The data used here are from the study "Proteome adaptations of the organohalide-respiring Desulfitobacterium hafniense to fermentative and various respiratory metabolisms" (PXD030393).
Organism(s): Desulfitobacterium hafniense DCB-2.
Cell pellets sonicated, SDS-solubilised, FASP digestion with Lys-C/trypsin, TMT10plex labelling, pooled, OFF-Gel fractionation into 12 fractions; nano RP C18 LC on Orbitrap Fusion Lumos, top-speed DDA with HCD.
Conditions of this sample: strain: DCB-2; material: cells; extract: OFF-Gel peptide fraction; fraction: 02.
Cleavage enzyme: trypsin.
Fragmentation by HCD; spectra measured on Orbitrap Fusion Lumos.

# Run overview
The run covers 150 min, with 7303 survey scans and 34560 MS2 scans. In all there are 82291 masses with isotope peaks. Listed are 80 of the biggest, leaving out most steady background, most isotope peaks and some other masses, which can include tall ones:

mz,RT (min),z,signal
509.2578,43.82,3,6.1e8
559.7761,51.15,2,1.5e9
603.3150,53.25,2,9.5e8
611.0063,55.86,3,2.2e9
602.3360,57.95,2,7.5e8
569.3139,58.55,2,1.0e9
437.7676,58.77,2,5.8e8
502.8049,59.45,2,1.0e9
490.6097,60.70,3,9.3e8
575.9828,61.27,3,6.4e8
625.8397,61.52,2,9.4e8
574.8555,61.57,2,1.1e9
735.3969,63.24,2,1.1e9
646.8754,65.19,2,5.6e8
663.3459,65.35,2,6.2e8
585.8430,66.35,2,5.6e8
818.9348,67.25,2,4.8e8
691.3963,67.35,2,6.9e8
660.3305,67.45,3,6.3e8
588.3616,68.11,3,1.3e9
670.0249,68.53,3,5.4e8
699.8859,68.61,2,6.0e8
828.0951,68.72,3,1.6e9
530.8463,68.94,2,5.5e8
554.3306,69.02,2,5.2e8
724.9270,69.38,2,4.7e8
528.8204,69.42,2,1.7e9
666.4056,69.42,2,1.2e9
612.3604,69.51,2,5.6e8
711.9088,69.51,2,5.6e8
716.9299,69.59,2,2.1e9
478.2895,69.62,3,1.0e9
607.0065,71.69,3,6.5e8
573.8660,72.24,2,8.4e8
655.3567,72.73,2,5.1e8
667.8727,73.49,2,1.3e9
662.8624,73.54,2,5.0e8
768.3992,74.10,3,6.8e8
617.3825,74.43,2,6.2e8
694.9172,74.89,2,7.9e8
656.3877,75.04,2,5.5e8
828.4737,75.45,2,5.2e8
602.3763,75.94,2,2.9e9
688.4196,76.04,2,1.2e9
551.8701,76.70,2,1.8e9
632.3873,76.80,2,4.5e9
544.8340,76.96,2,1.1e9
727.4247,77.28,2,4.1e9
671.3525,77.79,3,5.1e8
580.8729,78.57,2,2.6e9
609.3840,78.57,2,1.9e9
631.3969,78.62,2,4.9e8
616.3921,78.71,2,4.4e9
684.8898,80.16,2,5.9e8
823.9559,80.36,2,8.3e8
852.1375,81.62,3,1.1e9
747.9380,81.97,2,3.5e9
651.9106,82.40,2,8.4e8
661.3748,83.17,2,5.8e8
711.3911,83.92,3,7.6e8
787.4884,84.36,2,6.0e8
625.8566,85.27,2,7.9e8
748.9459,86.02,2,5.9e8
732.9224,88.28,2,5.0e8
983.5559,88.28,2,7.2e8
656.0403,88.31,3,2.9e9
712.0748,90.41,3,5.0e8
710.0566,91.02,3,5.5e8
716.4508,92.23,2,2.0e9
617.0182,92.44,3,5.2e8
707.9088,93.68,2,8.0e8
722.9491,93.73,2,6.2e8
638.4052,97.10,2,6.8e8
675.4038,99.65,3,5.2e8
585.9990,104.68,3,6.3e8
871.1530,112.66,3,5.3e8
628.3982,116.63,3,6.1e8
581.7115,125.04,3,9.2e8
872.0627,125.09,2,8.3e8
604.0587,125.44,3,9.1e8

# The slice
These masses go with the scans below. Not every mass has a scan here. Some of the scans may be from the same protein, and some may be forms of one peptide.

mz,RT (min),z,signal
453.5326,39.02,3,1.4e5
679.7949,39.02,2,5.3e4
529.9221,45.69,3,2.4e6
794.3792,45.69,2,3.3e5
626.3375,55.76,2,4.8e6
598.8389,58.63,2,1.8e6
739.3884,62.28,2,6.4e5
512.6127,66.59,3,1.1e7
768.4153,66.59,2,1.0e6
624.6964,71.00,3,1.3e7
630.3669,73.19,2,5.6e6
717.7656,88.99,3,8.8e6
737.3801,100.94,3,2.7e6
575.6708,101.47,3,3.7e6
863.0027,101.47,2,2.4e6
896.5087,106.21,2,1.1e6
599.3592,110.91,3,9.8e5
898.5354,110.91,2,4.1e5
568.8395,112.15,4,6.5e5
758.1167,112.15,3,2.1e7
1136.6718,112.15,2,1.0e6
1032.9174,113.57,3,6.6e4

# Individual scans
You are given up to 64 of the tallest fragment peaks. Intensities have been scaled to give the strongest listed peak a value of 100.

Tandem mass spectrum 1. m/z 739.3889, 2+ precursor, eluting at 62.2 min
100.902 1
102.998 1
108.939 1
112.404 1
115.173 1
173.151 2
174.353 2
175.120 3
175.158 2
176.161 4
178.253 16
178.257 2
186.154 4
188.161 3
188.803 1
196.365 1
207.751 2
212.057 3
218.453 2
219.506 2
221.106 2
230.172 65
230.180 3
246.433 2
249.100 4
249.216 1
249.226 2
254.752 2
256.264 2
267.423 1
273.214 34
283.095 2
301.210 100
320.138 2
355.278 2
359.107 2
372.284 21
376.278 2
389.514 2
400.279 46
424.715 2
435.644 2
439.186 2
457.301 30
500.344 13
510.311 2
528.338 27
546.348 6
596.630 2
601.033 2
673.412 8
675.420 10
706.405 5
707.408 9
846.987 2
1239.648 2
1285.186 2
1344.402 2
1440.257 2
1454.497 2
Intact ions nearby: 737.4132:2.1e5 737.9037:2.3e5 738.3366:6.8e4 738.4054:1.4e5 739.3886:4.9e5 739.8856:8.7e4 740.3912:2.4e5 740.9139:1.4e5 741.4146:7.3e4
Best hit: unassigned

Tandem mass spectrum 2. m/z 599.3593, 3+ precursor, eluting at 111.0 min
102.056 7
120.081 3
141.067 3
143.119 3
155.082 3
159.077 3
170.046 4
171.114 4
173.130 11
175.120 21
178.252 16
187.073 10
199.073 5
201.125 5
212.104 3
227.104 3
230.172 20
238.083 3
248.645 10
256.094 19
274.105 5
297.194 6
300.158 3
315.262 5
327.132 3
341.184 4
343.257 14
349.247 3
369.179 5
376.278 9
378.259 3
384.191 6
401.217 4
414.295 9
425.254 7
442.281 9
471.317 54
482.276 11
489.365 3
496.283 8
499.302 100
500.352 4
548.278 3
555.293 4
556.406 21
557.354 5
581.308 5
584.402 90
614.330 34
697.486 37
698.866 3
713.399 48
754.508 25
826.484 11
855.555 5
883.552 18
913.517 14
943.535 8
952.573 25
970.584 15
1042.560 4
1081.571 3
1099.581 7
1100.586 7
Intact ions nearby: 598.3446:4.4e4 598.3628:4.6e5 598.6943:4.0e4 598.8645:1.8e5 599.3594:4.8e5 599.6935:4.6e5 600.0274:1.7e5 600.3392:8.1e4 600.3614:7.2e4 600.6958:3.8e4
Best hit: [+229.1629]-IAGIIGESIVDGPGIR (high)
Annotation: y5 at 499.30; b4 at 584.40; b3 at 471.32; y7 at 713.40; b5 at 697.49; y6 at 614.33; b6 at 754.51; b8-H2O at 952.57; a4 at 556.41; y1 at 175.12; cleaved tag at 230.17; int GES-H2O at 256.09; b7 at 883.55; b8 at 970.58; y9 at 913.52; b1 at 343.26; y8 at 826.48; y5-NH3 at 482.28; int SI-CO at 173.13; int GE at 187.07; y4 at 442.28; b2 at 414.30; y4-NH3 at 425.25; y11 iso1 at 1100.59; imm E at 102.06; y11 at 1099.58; int GES at 274.11; a7 at 855.56; a1 at 315.26; int SI at 201.13; int VDGP at 369.18; int GI at 171.11; y10 at 1042.56; int GP at 155.08; int GPG at 212.10; int GE-CO at 159.08; int IGE at 300.16; y11-H2O at 1081.57; int DGPG at 327.13; int GI-CO at 143.12

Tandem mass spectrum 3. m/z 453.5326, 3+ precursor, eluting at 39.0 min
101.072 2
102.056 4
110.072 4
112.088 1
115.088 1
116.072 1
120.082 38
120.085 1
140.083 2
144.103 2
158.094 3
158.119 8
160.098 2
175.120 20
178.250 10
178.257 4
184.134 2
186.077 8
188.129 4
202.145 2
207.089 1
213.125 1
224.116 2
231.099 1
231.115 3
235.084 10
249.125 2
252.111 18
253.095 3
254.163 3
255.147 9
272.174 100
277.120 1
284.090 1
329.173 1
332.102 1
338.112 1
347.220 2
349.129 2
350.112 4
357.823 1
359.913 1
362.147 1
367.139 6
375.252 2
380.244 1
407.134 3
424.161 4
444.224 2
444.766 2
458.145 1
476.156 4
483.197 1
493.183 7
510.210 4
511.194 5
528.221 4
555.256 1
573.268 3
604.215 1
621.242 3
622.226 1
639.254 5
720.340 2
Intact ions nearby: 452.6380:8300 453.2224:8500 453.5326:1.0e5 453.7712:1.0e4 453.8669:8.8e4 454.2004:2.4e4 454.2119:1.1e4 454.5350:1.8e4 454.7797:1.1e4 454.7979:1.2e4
Best hit: NHDGSQFEGDPR (high)
Annotation: y2 at 272.17; imm F at 120.08; y1 at 175.12; b2 at 252.11; b2-NH3 at 235.08; y2-NH3 at 255.15; b5-H2O at 493.18; b3 at 367.14; b5 at 511.19; b6 at 639.25; imm H at 110.07; b4 at 424.16; imm E at 102.06; b3-NH3 at 350.11; b6-H2O at 621.24; int HD at 253.10; b4-NH3 at 407.13; y5 at 573.27; y2-H2O at 254.16; y1-NH3 at 158.09; imm Q at 101.07; a2 at 224.12; int FE-CO at 249.13; y4 at 444.22; b3-H2O at 349.13; y6 at 720.34; b6-NH3 at 622.23; y5-H2O at 555.26; int FE at 277.12; imm R-NH3 at 112.09; a5 at 483.20

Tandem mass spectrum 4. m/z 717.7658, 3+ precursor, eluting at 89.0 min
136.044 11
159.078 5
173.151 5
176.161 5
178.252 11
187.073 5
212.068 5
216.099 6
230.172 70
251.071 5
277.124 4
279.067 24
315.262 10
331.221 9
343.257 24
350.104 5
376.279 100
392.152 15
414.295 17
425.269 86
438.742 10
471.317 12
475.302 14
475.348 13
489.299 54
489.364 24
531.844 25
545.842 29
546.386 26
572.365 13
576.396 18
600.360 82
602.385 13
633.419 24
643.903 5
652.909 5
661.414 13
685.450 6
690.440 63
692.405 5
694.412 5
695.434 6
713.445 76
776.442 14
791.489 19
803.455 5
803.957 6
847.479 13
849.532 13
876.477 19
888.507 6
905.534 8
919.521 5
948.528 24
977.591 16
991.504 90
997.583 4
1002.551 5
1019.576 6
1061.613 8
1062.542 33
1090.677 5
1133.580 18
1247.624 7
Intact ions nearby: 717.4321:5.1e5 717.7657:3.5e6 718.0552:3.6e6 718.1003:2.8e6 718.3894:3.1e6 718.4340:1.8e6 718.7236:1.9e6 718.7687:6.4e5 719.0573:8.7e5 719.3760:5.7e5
Best hit: [+229.1629]-K[+229.1629]FDQIITADDAVK[+229.1629] (high)
Annotation: y1 at 376.28; b3(2+) at 425.27; cleaved tag at 230.17; b4(2+) at 489.30; b5(2+) at 545.84; y3 at 546.39; y7 at 948.53; b4 at 977.59; y5 at 776.44; b6(2+) at 602.39; y4 at 661.41; b3 at 849.53; y6 at 847.48; y2 at 475.35; y8 at 1061.61; b10(2+) iso1 at 803.96; b12(2+) at 888.51; b5 at 1090.68; b7-H2O(2+) at 643.90; b10(2+) at 803.46; b7(2+) at 652.91

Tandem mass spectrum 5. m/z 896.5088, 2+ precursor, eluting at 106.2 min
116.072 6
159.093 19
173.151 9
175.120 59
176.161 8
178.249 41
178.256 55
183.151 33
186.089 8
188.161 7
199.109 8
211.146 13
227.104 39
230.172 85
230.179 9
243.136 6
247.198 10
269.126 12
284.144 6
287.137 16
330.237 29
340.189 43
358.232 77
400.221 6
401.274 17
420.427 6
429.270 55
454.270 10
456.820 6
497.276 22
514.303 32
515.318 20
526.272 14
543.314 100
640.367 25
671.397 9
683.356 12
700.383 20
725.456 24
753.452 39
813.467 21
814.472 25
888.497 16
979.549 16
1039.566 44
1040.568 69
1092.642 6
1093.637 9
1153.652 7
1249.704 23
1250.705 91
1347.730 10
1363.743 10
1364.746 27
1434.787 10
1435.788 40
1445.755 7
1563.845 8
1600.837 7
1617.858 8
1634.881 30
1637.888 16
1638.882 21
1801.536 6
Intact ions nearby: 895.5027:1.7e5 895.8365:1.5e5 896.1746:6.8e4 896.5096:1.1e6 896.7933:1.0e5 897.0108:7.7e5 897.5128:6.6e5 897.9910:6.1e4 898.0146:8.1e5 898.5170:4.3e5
Best hit: unidentified

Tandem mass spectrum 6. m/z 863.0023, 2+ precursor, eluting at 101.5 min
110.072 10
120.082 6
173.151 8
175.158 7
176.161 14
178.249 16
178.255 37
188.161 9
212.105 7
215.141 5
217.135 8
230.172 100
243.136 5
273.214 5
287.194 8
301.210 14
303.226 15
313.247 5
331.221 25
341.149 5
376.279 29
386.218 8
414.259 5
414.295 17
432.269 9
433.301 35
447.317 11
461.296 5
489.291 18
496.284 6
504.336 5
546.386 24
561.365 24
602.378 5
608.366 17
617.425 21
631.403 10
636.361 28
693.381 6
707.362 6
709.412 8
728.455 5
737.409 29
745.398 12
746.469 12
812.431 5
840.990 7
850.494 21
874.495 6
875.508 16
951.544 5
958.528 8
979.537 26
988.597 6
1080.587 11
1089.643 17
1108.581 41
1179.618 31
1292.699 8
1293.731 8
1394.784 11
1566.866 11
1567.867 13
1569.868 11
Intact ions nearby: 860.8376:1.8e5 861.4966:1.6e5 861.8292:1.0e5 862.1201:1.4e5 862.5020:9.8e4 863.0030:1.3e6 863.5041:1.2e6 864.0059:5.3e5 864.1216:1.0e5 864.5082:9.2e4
Best hit: [+229.1629]-TTGFTLEEALGK[+229.1629] (high)
Annotation: cleaved tag at 230.17; b8 at 1108.58; y2 at 433.30; b9 at 1179.62; b5 at 737.41; y1 at 376.28; b4 at 636.36; b7 at 979.54; b1 at 331.22; y3 at 546.39; b6 at 850.49; y4 at 617.43; b3 at 489.29; y8 at 1089.64; a4 at 608.37; y6 at 875.51; a1 at 303.23; y5 at 746.47; y11 at 1394.78; a8 at 1080.59; b2 at 432.27; y10 at 1293.73; a5 at 709.41; b10 at 1292.70; y7 at 988.60; imm F at 120.08; a7 at 951.54; y5-H2O at 728.46; a3 at 461.30; int TL at 215.14; int LE at 243.14; b2-H2O at 414.26

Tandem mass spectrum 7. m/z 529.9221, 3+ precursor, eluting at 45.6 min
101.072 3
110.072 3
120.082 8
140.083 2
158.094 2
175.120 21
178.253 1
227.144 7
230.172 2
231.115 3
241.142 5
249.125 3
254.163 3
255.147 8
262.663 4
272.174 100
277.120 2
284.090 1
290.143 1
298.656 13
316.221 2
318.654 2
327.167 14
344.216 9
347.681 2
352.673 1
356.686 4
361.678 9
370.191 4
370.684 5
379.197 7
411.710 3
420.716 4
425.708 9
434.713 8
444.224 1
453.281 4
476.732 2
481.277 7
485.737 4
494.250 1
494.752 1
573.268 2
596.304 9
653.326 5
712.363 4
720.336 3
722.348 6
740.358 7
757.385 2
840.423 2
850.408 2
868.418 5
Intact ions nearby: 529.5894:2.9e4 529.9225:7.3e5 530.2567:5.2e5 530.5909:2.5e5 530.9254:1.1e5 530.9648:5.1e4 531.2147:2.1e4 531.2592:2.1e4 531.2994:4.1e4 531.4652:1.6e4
Compared with scan 3, this peptide measures about 229.17 Da heavier. Shared peaks include scan 3's y1, y2, y4, y5 and y6. Moved by the same mass: that scan's b2 to 481.28, b3 to 596.30, b4 to 653.33, b5 to 740.36, b6 to 868.42.
Best hit: [+229.1629]-NHDGSQFEGDPR (high)
Annotation: y2 at 272.17; y1 at 175.12; b4(2+) at 327.17; b3(2+) at 298.66; b1 at 344.22; b5-H2O(2+) at 361.68; b3 at 596.30; b6-H2O(2+) at 425.71; y2-NH3 at 255.15; b6(2+) at 434.71; imm F at 120.08; b5 at 740.36; b2 at 481.28; b5-H2O at 722.35; b4 at 653.33; b2(2+) at 241.14; b5(2+) at 370.68; b6 at 868.42; a5 at 712.36; a2 at 453.28; imm H at 110.07; y2-H2O at 254.16; int FE-CO at 249.13; imm Q at 101.07; y6 at 720.34; y5 at 573.27; int FE at 277.12; y1-NH3 at 158.09; cleaved tag at 230.17; a6 at 840.42; a1 at 316.22; b6-H2O at 850.41; b4-NH3(2+) at 318.65; b3-NH3(2+) at 290.14; y4 at 444.22

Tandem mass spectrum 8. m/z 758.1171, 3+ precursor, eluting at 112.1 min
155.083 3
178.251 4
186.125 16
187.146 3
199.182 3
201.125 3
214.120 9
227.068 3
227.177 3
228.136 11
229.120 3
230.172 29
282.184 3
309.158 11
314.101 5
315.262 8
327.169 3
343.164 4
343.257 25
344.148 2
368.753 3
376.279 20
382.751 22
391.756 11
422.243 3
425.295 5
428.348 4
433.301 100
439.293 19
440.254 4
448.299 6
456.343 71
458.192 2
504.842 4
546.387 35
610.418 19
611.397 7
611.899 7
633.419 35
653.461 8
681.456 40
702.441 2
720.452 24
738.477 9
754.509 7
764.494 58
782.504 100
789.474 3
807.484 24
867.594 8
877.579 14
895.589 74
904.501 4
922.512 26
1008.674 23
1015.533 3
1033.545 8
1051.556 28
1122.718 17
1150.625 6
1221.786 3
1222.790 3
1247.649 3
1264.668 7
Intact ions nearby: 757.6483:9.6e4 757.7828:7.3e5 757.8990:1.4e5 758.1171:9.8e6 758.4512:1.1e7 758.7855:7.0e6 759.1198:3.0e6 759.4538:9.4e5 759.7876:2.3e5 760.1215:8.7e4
Best hit: [+229.1629]-ILPGATLINVEDSSSLGK[+229.1629] (high)
Annotation: b6 at 782.50; y2 at 433.30; b7 at 895.59; b2 at 456.34; b6-H2O at 764.49; b5 at 681.46; y3 at 546.39; y4 at 633.42; cleaved tag at 230.17; y8 at 1051.56; y7 at 922.51; b1 at 343.26; y6 at 807.48; y5 at 720.45; b8 at 1008.67; y1 at 376.28; b4 at 610.42; b9 at 1122.72; int NV-CO at 186.13; b7-H2O at 877.58; int IN at 228.14; int NV at 214.12; y8-H2O at 1033.55; a7 at 867.59; a5 at 653.46; a1 at 315.26; y10 at 1264.67; a6 at 754.51; y9 at 1150.63; a2 at 428.35; int PGATL at 440.25; int NVE at 343.16; y7-H2O at 904.50; int LI-CO at 199.18; int VE at 229.12; int PG at 155.08; int SL at 201.13; b10 iso1 at 1222.79; y10-NH3 at 1247.65; int PGAT at 327.17; b10 at 1221.79; int LI at 227.18; y6-H2O at 789.47; y5-H2O at 702.44; int NVED at 458.19; int VED at 344.15

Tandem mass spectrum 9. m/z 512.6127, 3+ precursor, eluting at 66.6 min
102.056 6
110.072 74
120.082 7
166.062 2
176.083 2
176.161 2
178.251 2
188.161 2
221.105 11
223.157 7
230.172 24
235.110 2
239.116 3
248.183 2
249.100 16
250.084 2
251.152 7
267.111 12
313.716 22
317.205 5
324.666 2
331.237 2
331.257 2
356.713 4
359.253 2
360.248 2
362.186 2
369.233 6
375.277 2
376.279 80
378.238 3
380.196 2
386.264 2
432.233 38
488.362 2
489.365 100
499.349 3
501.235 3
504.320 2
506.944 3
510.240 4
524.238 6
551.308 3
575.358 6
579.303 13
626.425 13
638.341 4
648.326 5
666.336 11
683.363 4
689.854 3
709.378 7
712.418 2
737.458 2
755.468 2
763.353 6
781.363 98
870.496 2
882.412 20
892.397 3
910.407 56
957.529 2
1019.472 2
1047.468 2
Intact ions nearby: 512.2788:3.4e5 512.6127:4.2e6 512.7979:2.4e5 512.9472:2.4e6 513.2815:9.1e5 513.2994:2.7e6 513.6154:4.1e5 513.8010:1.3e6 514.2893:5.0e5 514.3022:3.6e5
Best hit: [+229.1629]-SDFSDEHLK[+229.1629] (high)
Annotation: y2 at 489.37; b5 at 781.36; y1 at 376.28; imm H at 110.07; b6 at 910.41; b2 at 432.23; cleaved tag at 230.17; y3(2+) at 313.72; a6 at 882.41; int EH-H2O at 249.10; b3 at 579.30; y3 at 626.43; int EH at 267.11; b4 at 666.34; int HL-CO at 223.16; imm F at 120.08; int HL at 251.15; imm E at 102.06; b7(2+) at 524.24; y4-H2O(2+) at 369.23; b5-H2O at 763.35; b4-H2O at 648.33; b1 at 317.21; a4 at 638.34; b6-H2O at 892.40; a3 at 551.31; y4(2+) at 378.24; int EH-CO at 239.12; y6 at 957.53; y4 at 755.47; b7 at 1047.47; y5 at 870.50; int EHL at 380.20; int EHL-H2O at 362.19; y4-H2O at 737.46; y1-NH3 at 359.25; int FS at 235.11; a7 at 1019.47

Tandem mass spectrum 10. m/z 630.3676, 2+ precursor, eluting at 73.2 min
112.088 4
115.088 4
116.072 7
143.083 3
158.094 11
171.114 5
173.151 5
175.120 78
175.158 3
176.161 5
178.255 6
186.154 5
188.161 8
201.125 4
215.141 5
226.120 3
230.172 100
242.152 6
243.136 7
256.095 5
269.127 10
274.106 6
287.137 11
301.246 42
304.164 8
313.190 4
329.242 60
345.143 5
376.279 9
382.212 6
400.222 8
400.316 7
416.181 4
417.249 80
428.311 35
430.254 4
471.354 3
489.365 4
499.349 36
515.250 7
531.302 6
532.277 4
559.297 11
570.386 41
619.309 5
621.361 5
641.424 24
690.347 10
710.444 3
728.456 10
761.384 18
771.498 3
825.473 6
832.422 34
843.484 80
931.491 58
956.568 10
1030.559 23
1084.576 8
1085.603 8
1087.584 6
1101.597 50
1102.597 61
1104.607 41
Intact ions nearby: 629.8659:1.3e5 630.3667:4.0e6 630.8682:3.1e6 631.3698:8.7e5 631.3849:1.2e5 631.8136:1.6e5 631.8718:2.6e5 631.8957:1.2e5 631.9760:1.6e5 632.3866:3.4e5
Best hit: [+229.1629]-VVAAASDLER (high)
Annotation: cleaved tag at 230.17; b7 at 843.48; y3 at 417.25; y1 at 175.12; b1 at 329.24; y9 at 931.49; a1 at 301.25; b4 at 570.39; b3 at 499.35; b2 at 428.31; y8 at 832.42; b5 at 641.42; y7 at 761.38; y1-NH3 at 158.09; y2-NH3 at 287.14; y6 at 690.35; b8 at 956.57; b6 at 728.46; b9 at 1085.60; y3-NH3 at 400.22; y2 at 304.16; y4-NH3 at 515.25; a2 at 400.32; int LE at 243.14; int ASD at 274.11; b7-H2O at 825.47; int VAA at 242.15; int LE-CO at 215.14; prec-H2O(2+) at 621.36; int ASD-H2O at 256.10; int AASD at 345.14; y5 at 619.31; int VA at 171.11; int AA-CO at 115.09; y4 at 532.28; imm R-NH3 at 112.09; int VAAA at 313.19; a3 at 471.35; b6-H2O at 710.44; int AA at 143.08

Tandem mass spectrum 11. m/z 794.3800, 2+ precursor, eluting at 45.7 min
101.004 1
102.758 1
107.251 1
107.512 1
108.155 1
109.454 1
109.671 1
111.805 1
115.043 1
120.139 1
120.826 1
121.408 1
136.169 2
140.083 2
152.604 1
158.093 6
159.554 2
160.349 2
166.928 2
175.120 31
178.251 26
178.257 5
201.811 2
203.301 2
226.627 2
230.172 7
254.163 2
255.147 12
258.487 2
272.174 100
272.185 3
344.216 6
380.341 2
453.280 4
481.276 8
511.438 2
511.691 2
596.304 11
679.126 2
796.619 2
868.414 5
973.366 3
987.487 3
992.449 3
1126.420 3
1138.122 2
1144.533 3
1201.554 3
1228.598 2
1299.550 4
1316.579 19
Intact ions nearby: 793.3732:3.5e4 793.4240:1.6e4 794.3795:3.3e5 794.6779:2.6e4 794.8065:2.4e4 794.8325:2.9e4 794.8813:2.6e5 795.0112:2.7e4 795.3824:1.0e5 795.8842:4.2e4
Same neutral mass as scan 7, at another charge and at about the same time. Shared peaks include that scan's b1, b2, b3, b6, y1 and y2.
Best hit: [+229.1629]-NHDGSQFEGDPR (high)
Annotation: y2 at 272.17; y1 at 175.12; b10 at 1316.58; y2-NH3 at 255.15; b3 at 596.30; b2 at 481.28; cleaved tag at 230.17; y1-NH3 at 158.09; b1 at 344.22; b6 at 868.41; a2 at 453.28; b10-NH3 at 1299.55; b8 at 1144.53; y9 at 992.45; b9 at 1201.55; y2-H2O at 254.16

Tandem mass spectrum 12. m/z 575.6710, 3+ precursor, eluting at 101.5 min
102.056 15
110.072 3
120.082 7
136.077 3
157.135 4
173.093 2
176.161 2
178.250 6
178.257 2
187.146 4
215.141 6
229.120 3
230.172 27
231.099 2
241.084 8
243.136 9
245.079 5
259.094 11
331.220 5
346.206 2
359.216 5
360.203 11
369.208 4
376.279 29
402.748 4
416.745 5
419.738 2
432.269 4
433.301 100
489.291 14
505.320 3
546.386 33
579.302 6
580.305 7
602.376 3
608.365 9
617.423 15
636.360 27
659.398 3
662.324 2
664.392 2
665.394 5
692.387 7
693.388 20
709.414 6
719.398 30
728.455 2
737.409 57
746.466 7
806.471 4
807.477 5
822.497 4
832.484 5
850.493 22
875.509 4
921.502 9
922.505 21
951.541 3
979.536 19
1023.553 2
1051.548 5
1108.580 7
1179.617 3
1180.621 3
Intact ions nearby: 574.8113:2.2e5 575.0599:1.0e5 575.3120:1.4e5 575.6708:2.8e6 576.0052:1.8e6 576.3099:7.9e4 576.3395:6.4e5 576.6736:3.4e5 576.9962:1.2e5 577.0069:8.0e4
Same neutral mass as scan 6, at another charge and at about the same time. The peaks in common include scan 6's b8, b9, y1, y2, y3, y4, y5 and y6.
Best hit: [+229.1629]-TTGFTLEEALGK[+229.1629] (high)
Annotation: y2 at 433.30; b5 at 737.41; y3 at 546.39; b5-H2O at 719.40; y1 at 376.28; b4 at 636.36; cleaved tag at 230.17; b6 at 850.49; b7 at 979.54; imm E at 102.06; y4 at 617.42; b3 at 489.29; int EE at 259.09; int LE at 243.14; a4 at 608.37; int EE-H2O at 241.08; imm F at 120.08; y5 at 746.47; b8 at 1108.58; a5 at 709.41; int TL at 215.14; b1 at 331.22; b6-H2O at 832.48; int TL-CO at 187.15; a6 at 822.50; y6 at 875.51; b2 at 432.27; b9 iso1 at 1180.62; b9 at 1179.62; a7 at 951.54; int EE-CO at 231.10; y5-H2O at 728.46

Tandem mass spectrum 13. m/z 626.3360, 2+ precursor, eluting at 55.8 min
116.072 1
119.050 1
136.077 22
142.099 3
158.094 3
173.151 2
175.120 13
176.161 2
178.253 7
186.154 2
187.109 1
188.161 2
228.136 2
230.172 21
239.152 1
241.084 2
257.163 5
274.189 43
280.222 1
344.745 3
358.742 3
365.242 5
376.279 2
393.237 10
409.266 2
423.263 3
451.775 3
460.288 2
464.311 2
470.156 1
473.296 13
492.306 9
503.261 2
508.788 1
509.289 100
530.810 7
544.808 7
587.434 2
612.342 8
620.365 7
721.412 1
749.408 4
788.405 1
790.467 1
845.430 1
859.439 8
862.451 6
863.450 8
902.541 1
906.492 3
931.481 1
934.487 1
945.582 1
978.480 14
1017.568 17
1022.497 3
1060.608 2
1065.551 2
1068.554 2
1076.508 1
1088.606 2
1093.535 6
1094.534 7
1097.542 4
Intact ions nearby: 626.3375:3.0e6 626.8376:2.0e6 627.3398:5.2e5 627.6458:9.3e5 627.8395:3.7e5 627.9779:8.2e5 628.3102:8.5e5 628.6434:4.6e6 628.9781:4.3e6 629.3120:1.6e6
Best hit: [+229.1629]-YVQENDVR (high)
Annotation: y2 at 274.19; imm Y at 136.08; cleaved tag at 230.17; b6 at 978.48; y1 at 175.12; b1 at 393.24; b2 at 492.31; b5 at 863.45; y7 at 859.44; b3 at 620.37; a1 at 365.24; y2-NH3 at 257.16; b4 at 749.41; y1-NH3 at 158.09; a2 at 464.31; y4 at 503.26; a4 at 721.41

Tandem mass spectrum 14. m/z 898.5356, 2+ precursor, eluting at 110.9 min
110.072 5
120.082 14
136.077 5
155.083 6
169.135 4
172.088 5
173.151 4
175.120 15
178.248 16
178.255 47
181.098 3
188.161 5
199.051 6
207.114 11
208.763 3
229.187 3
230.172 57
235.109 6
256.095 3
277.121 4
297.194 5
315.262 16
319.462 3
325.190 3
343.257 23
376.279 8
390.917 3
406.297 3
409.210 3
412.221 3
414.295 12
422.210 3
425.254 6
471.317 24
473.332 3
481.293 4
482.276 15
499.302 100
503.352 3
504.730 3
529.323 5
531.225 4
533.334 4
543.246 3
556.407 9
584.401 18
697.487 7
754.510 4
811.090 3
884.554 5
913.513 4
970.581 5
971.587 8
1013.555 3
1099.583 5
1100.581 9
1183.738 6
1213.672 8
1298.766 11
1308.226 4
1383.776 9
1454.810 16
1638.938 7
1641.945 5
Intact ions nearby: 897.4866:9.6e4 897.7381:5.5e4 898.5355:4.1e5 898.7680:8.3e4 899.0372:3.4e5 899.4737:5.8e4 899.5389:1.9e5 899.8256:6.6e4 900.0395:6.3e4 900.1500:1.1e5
Same neutral mass as scan 2, in a different charge state and at about the same time. Shared peaks include that scan's b4, b5, b6, b8, y1, y5, y9 and y11.
Best hit: [+229.1629]-IAGIIGESIVDGPGIR (high)
Annotation: y5 at 499.30; cleaved tag at 230.17; b3 at 471.32; b1 at 343.26; b4 at 584.40; a1 at 315.26; y1 at 175.12; y5-NH3 at 482.28; b2 at 414.30; a4 at 556.41; b5 at 697.49; y4-NH3 at 425.25; int GP at 155.08; y11 at 1099.58; b8 at 970.58; y9 at 913.51; b6 at 754.51; int GPGI at 325.19

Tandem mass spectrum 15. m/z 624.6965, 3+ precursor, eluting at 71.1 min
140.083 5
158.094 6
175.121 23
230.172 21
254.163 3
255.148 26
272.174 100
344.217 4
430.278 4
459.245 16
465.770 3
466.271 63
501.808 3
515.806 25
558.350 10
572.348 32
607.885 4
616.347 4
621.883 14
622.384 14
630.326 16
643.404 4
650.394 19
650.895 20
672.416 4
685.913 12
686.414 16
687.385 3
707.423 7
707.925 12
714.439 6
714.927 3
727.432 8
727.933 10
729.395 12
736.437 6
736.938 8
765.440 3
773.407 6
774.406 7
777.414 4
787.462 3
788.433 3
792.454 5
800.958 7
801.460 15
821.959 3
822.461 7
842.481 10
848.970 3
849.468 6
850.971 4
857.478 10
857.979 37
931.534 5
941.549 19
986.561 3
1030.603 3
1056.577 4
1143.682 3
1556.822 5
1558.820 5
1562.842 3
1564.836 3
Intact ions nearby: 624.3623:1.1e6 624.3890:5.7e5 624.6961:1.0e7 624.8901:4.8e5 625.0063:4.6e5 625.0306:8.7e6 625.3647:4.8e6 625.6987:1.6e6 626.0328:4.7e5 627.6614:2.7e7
Best hit: [+229.1629]-NDK[+229.1629]DVLVGATEPR (high)
Annotation: y2 at 272.17; b4(2+) at 466.27; b6(2+) at 572.35; y2-NH3 at 255.15; b5(2+) at 515.81; y1 at 175.12; cleaved tag at 230.17; b8(2+) iso1 at 650.90; b8(2+) at 650.39; y9 at 941.55; y6 at 630.33; b2 at 459.25; b9(2+) iso1 at 686.41; b7(2+) iso1 at 622.38; b7(2+) at 621.88; y11(2+) iso1 at 707.93; b9(2+) at 685.91; y7 at 729.40; b10-H2O(2+) iso1 at 727.93; y8 at 842.48; b10(2+) iso1 at 736.94; b10-H2O(2+) at 727.43; y11(2+) at 707.42; b11(2+) at 800.96; b10(2+) at 736.44; y1-NH3 at 158.09; b4 at 931.53; b1 at 344.22; y10 at 1056.58; b6 at 1143.68; y2-H2O at 254.16; b5 at 1030.60
Another precursor seems to contribute: [+229.1629]-QVVSAAGDGATAAVAAER (3+), giving y6 at 616.35; b4 at 643.40; y7 at 687.39; b5 at 714.44; y8 at 788.43

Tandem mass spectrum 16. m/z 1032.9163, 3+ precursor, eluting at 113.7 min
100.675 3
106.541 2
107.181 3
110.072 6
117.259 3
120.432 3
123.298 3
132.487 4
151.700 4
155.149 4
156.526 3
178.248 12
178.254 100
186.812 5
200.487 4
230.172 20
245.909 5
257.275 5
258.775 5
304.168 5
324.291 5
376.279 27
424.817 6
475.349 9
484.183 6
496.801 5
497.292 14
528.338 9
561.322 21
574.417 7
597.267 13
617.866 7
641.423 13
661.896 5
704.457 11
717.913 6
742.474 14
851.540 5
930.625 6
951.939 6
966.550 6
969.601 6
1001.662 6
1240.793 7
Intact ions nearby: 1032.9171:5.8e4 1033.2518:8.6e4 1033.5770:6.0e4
Best hit: [+229.1629]-NIAITHNQLAQALDEGVLFDGSAIK[+229.1629] (fairly high)
Annotation: y1 at 376.28; b8(2+) at 561.32; cleaved tag at 230.17; b7(2+) at 497.29; b5 at 742.47; b4 at 641.42; y5 at 704.46; b3 at 528.34; b9(2+) at 617.87; imm H at 110.07; y7 at 966.55

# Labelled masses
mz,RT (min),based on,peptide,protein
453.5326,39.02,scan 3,NHDGSQFEGDPR,Glutamine synthetase (B8FYG7)
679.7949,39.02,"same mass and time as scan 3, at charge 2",NHDGSQFEGDPR,Glutamine synthetase (B8FYG7)
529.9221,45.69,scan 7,[+229.1629]-NHDGSQFEGDPR,Glutamine synthetase (B8FYG7)
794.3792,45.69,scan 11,[+229.1629]-NHDGSQFEGDPR,Glutamine synthetase (B8FYG7)
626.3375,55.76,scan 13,[+229.1629]-YVQENDVR,Glutamine synthetase (B8FYG7)
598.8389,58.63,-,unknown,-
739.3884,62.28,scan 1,unknown,-
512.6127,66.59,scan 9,[+229.1629]-SDFSDEHLK[+229.1629],Putative PAS/PAC sensor protein (B8FVN6)
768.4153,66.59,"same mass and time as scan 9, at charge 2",[+229.1629]-SDFSDEHLK[+229.1629],Putative PAS/PAC sensor protein (B8FVN6)
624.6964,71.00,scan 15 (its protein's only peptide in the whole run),[+229.1629]-NDK[+229.1629]DVLVGATEPR,Gamma-glutamyltransferase (B8FS95) (rests on one peptide)
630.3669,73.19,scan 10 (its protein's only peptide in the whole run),[+229.1629]-VVAAASDLER,FAD dependent oxidoreductase (B8FX11) (rests on one peptide)
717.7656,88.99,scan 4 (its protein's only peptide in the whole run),[+229.1629]-K[+229.1629]FDQIITADDAVK[+229.1629],Glycosyl transferase group 1 (B8FWJ9) (rests on one peptide)
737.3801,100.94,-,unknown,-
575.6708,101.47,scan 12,[+229.1629]-TTGFTLEEALGK[+229.1629],Putative PAS/PAC sensor protein (B8FVN6)
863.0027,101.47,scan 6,[+229.1629]-TTGFTLEEALGK[+229.1629],Putative PAS/PAC sensor protein (B8FVN6)
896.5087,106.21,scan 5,unknown,-
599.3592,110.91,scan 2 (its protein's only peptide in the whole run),[+229.1629]-IAGIIGESIVDGPGIR,Anaerobic ribonucleoside-triphosphate reductase-activating protein (B8G1P4) (rests on one peptide)
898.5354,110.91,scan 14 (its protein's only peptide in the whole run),[+229.1629]-IAGIIGESIVDGPGIR,Anaerobic ribonucleoside-triphosphate reductase-activating protein (B8G1P4) (rests on one peptide)
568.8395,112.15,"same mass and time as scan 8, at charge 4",[+229.1629]-ILPGATLINVEDSSSLGK[+229.1629],Malonyl CoA-acyl carrier protein transacylase (B8FRS4)
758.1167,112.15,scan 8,[+229.1629]-ILPGATLINVEDSSSLGK[+229.1629],Malonyl CoA-acyl carrier protein transacylase (B8FRS4)
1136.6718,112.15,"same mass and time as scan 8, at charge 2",[+229.1629]-ILPGATLINVEDSSSLGK[+229.1629],Malonyl CoA-acyl carrier protein transacylase (B8FRS4)
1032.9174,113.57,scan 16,[+229.1629]-NIAITHNQLAQALDEGVLFDGSAIK[+229.1629],Glutamine synthetase (B8FYG7)

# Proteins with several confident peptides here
- Scans 3, 7, 11, 13 and 16: 3 peptides of Glutamine synthetase (Dhaf_0994, B8FYG7). These scans cover residues 11-18, 33-57 and 97-108 of its 442 residues.
- Scans 6, 9 and 12: 2 peptides of Putative PAS/PAC sensor protein (Dhaf_4433, B8FVN6). These scans cover residues 59-70 and 161-169 of its 370 residues.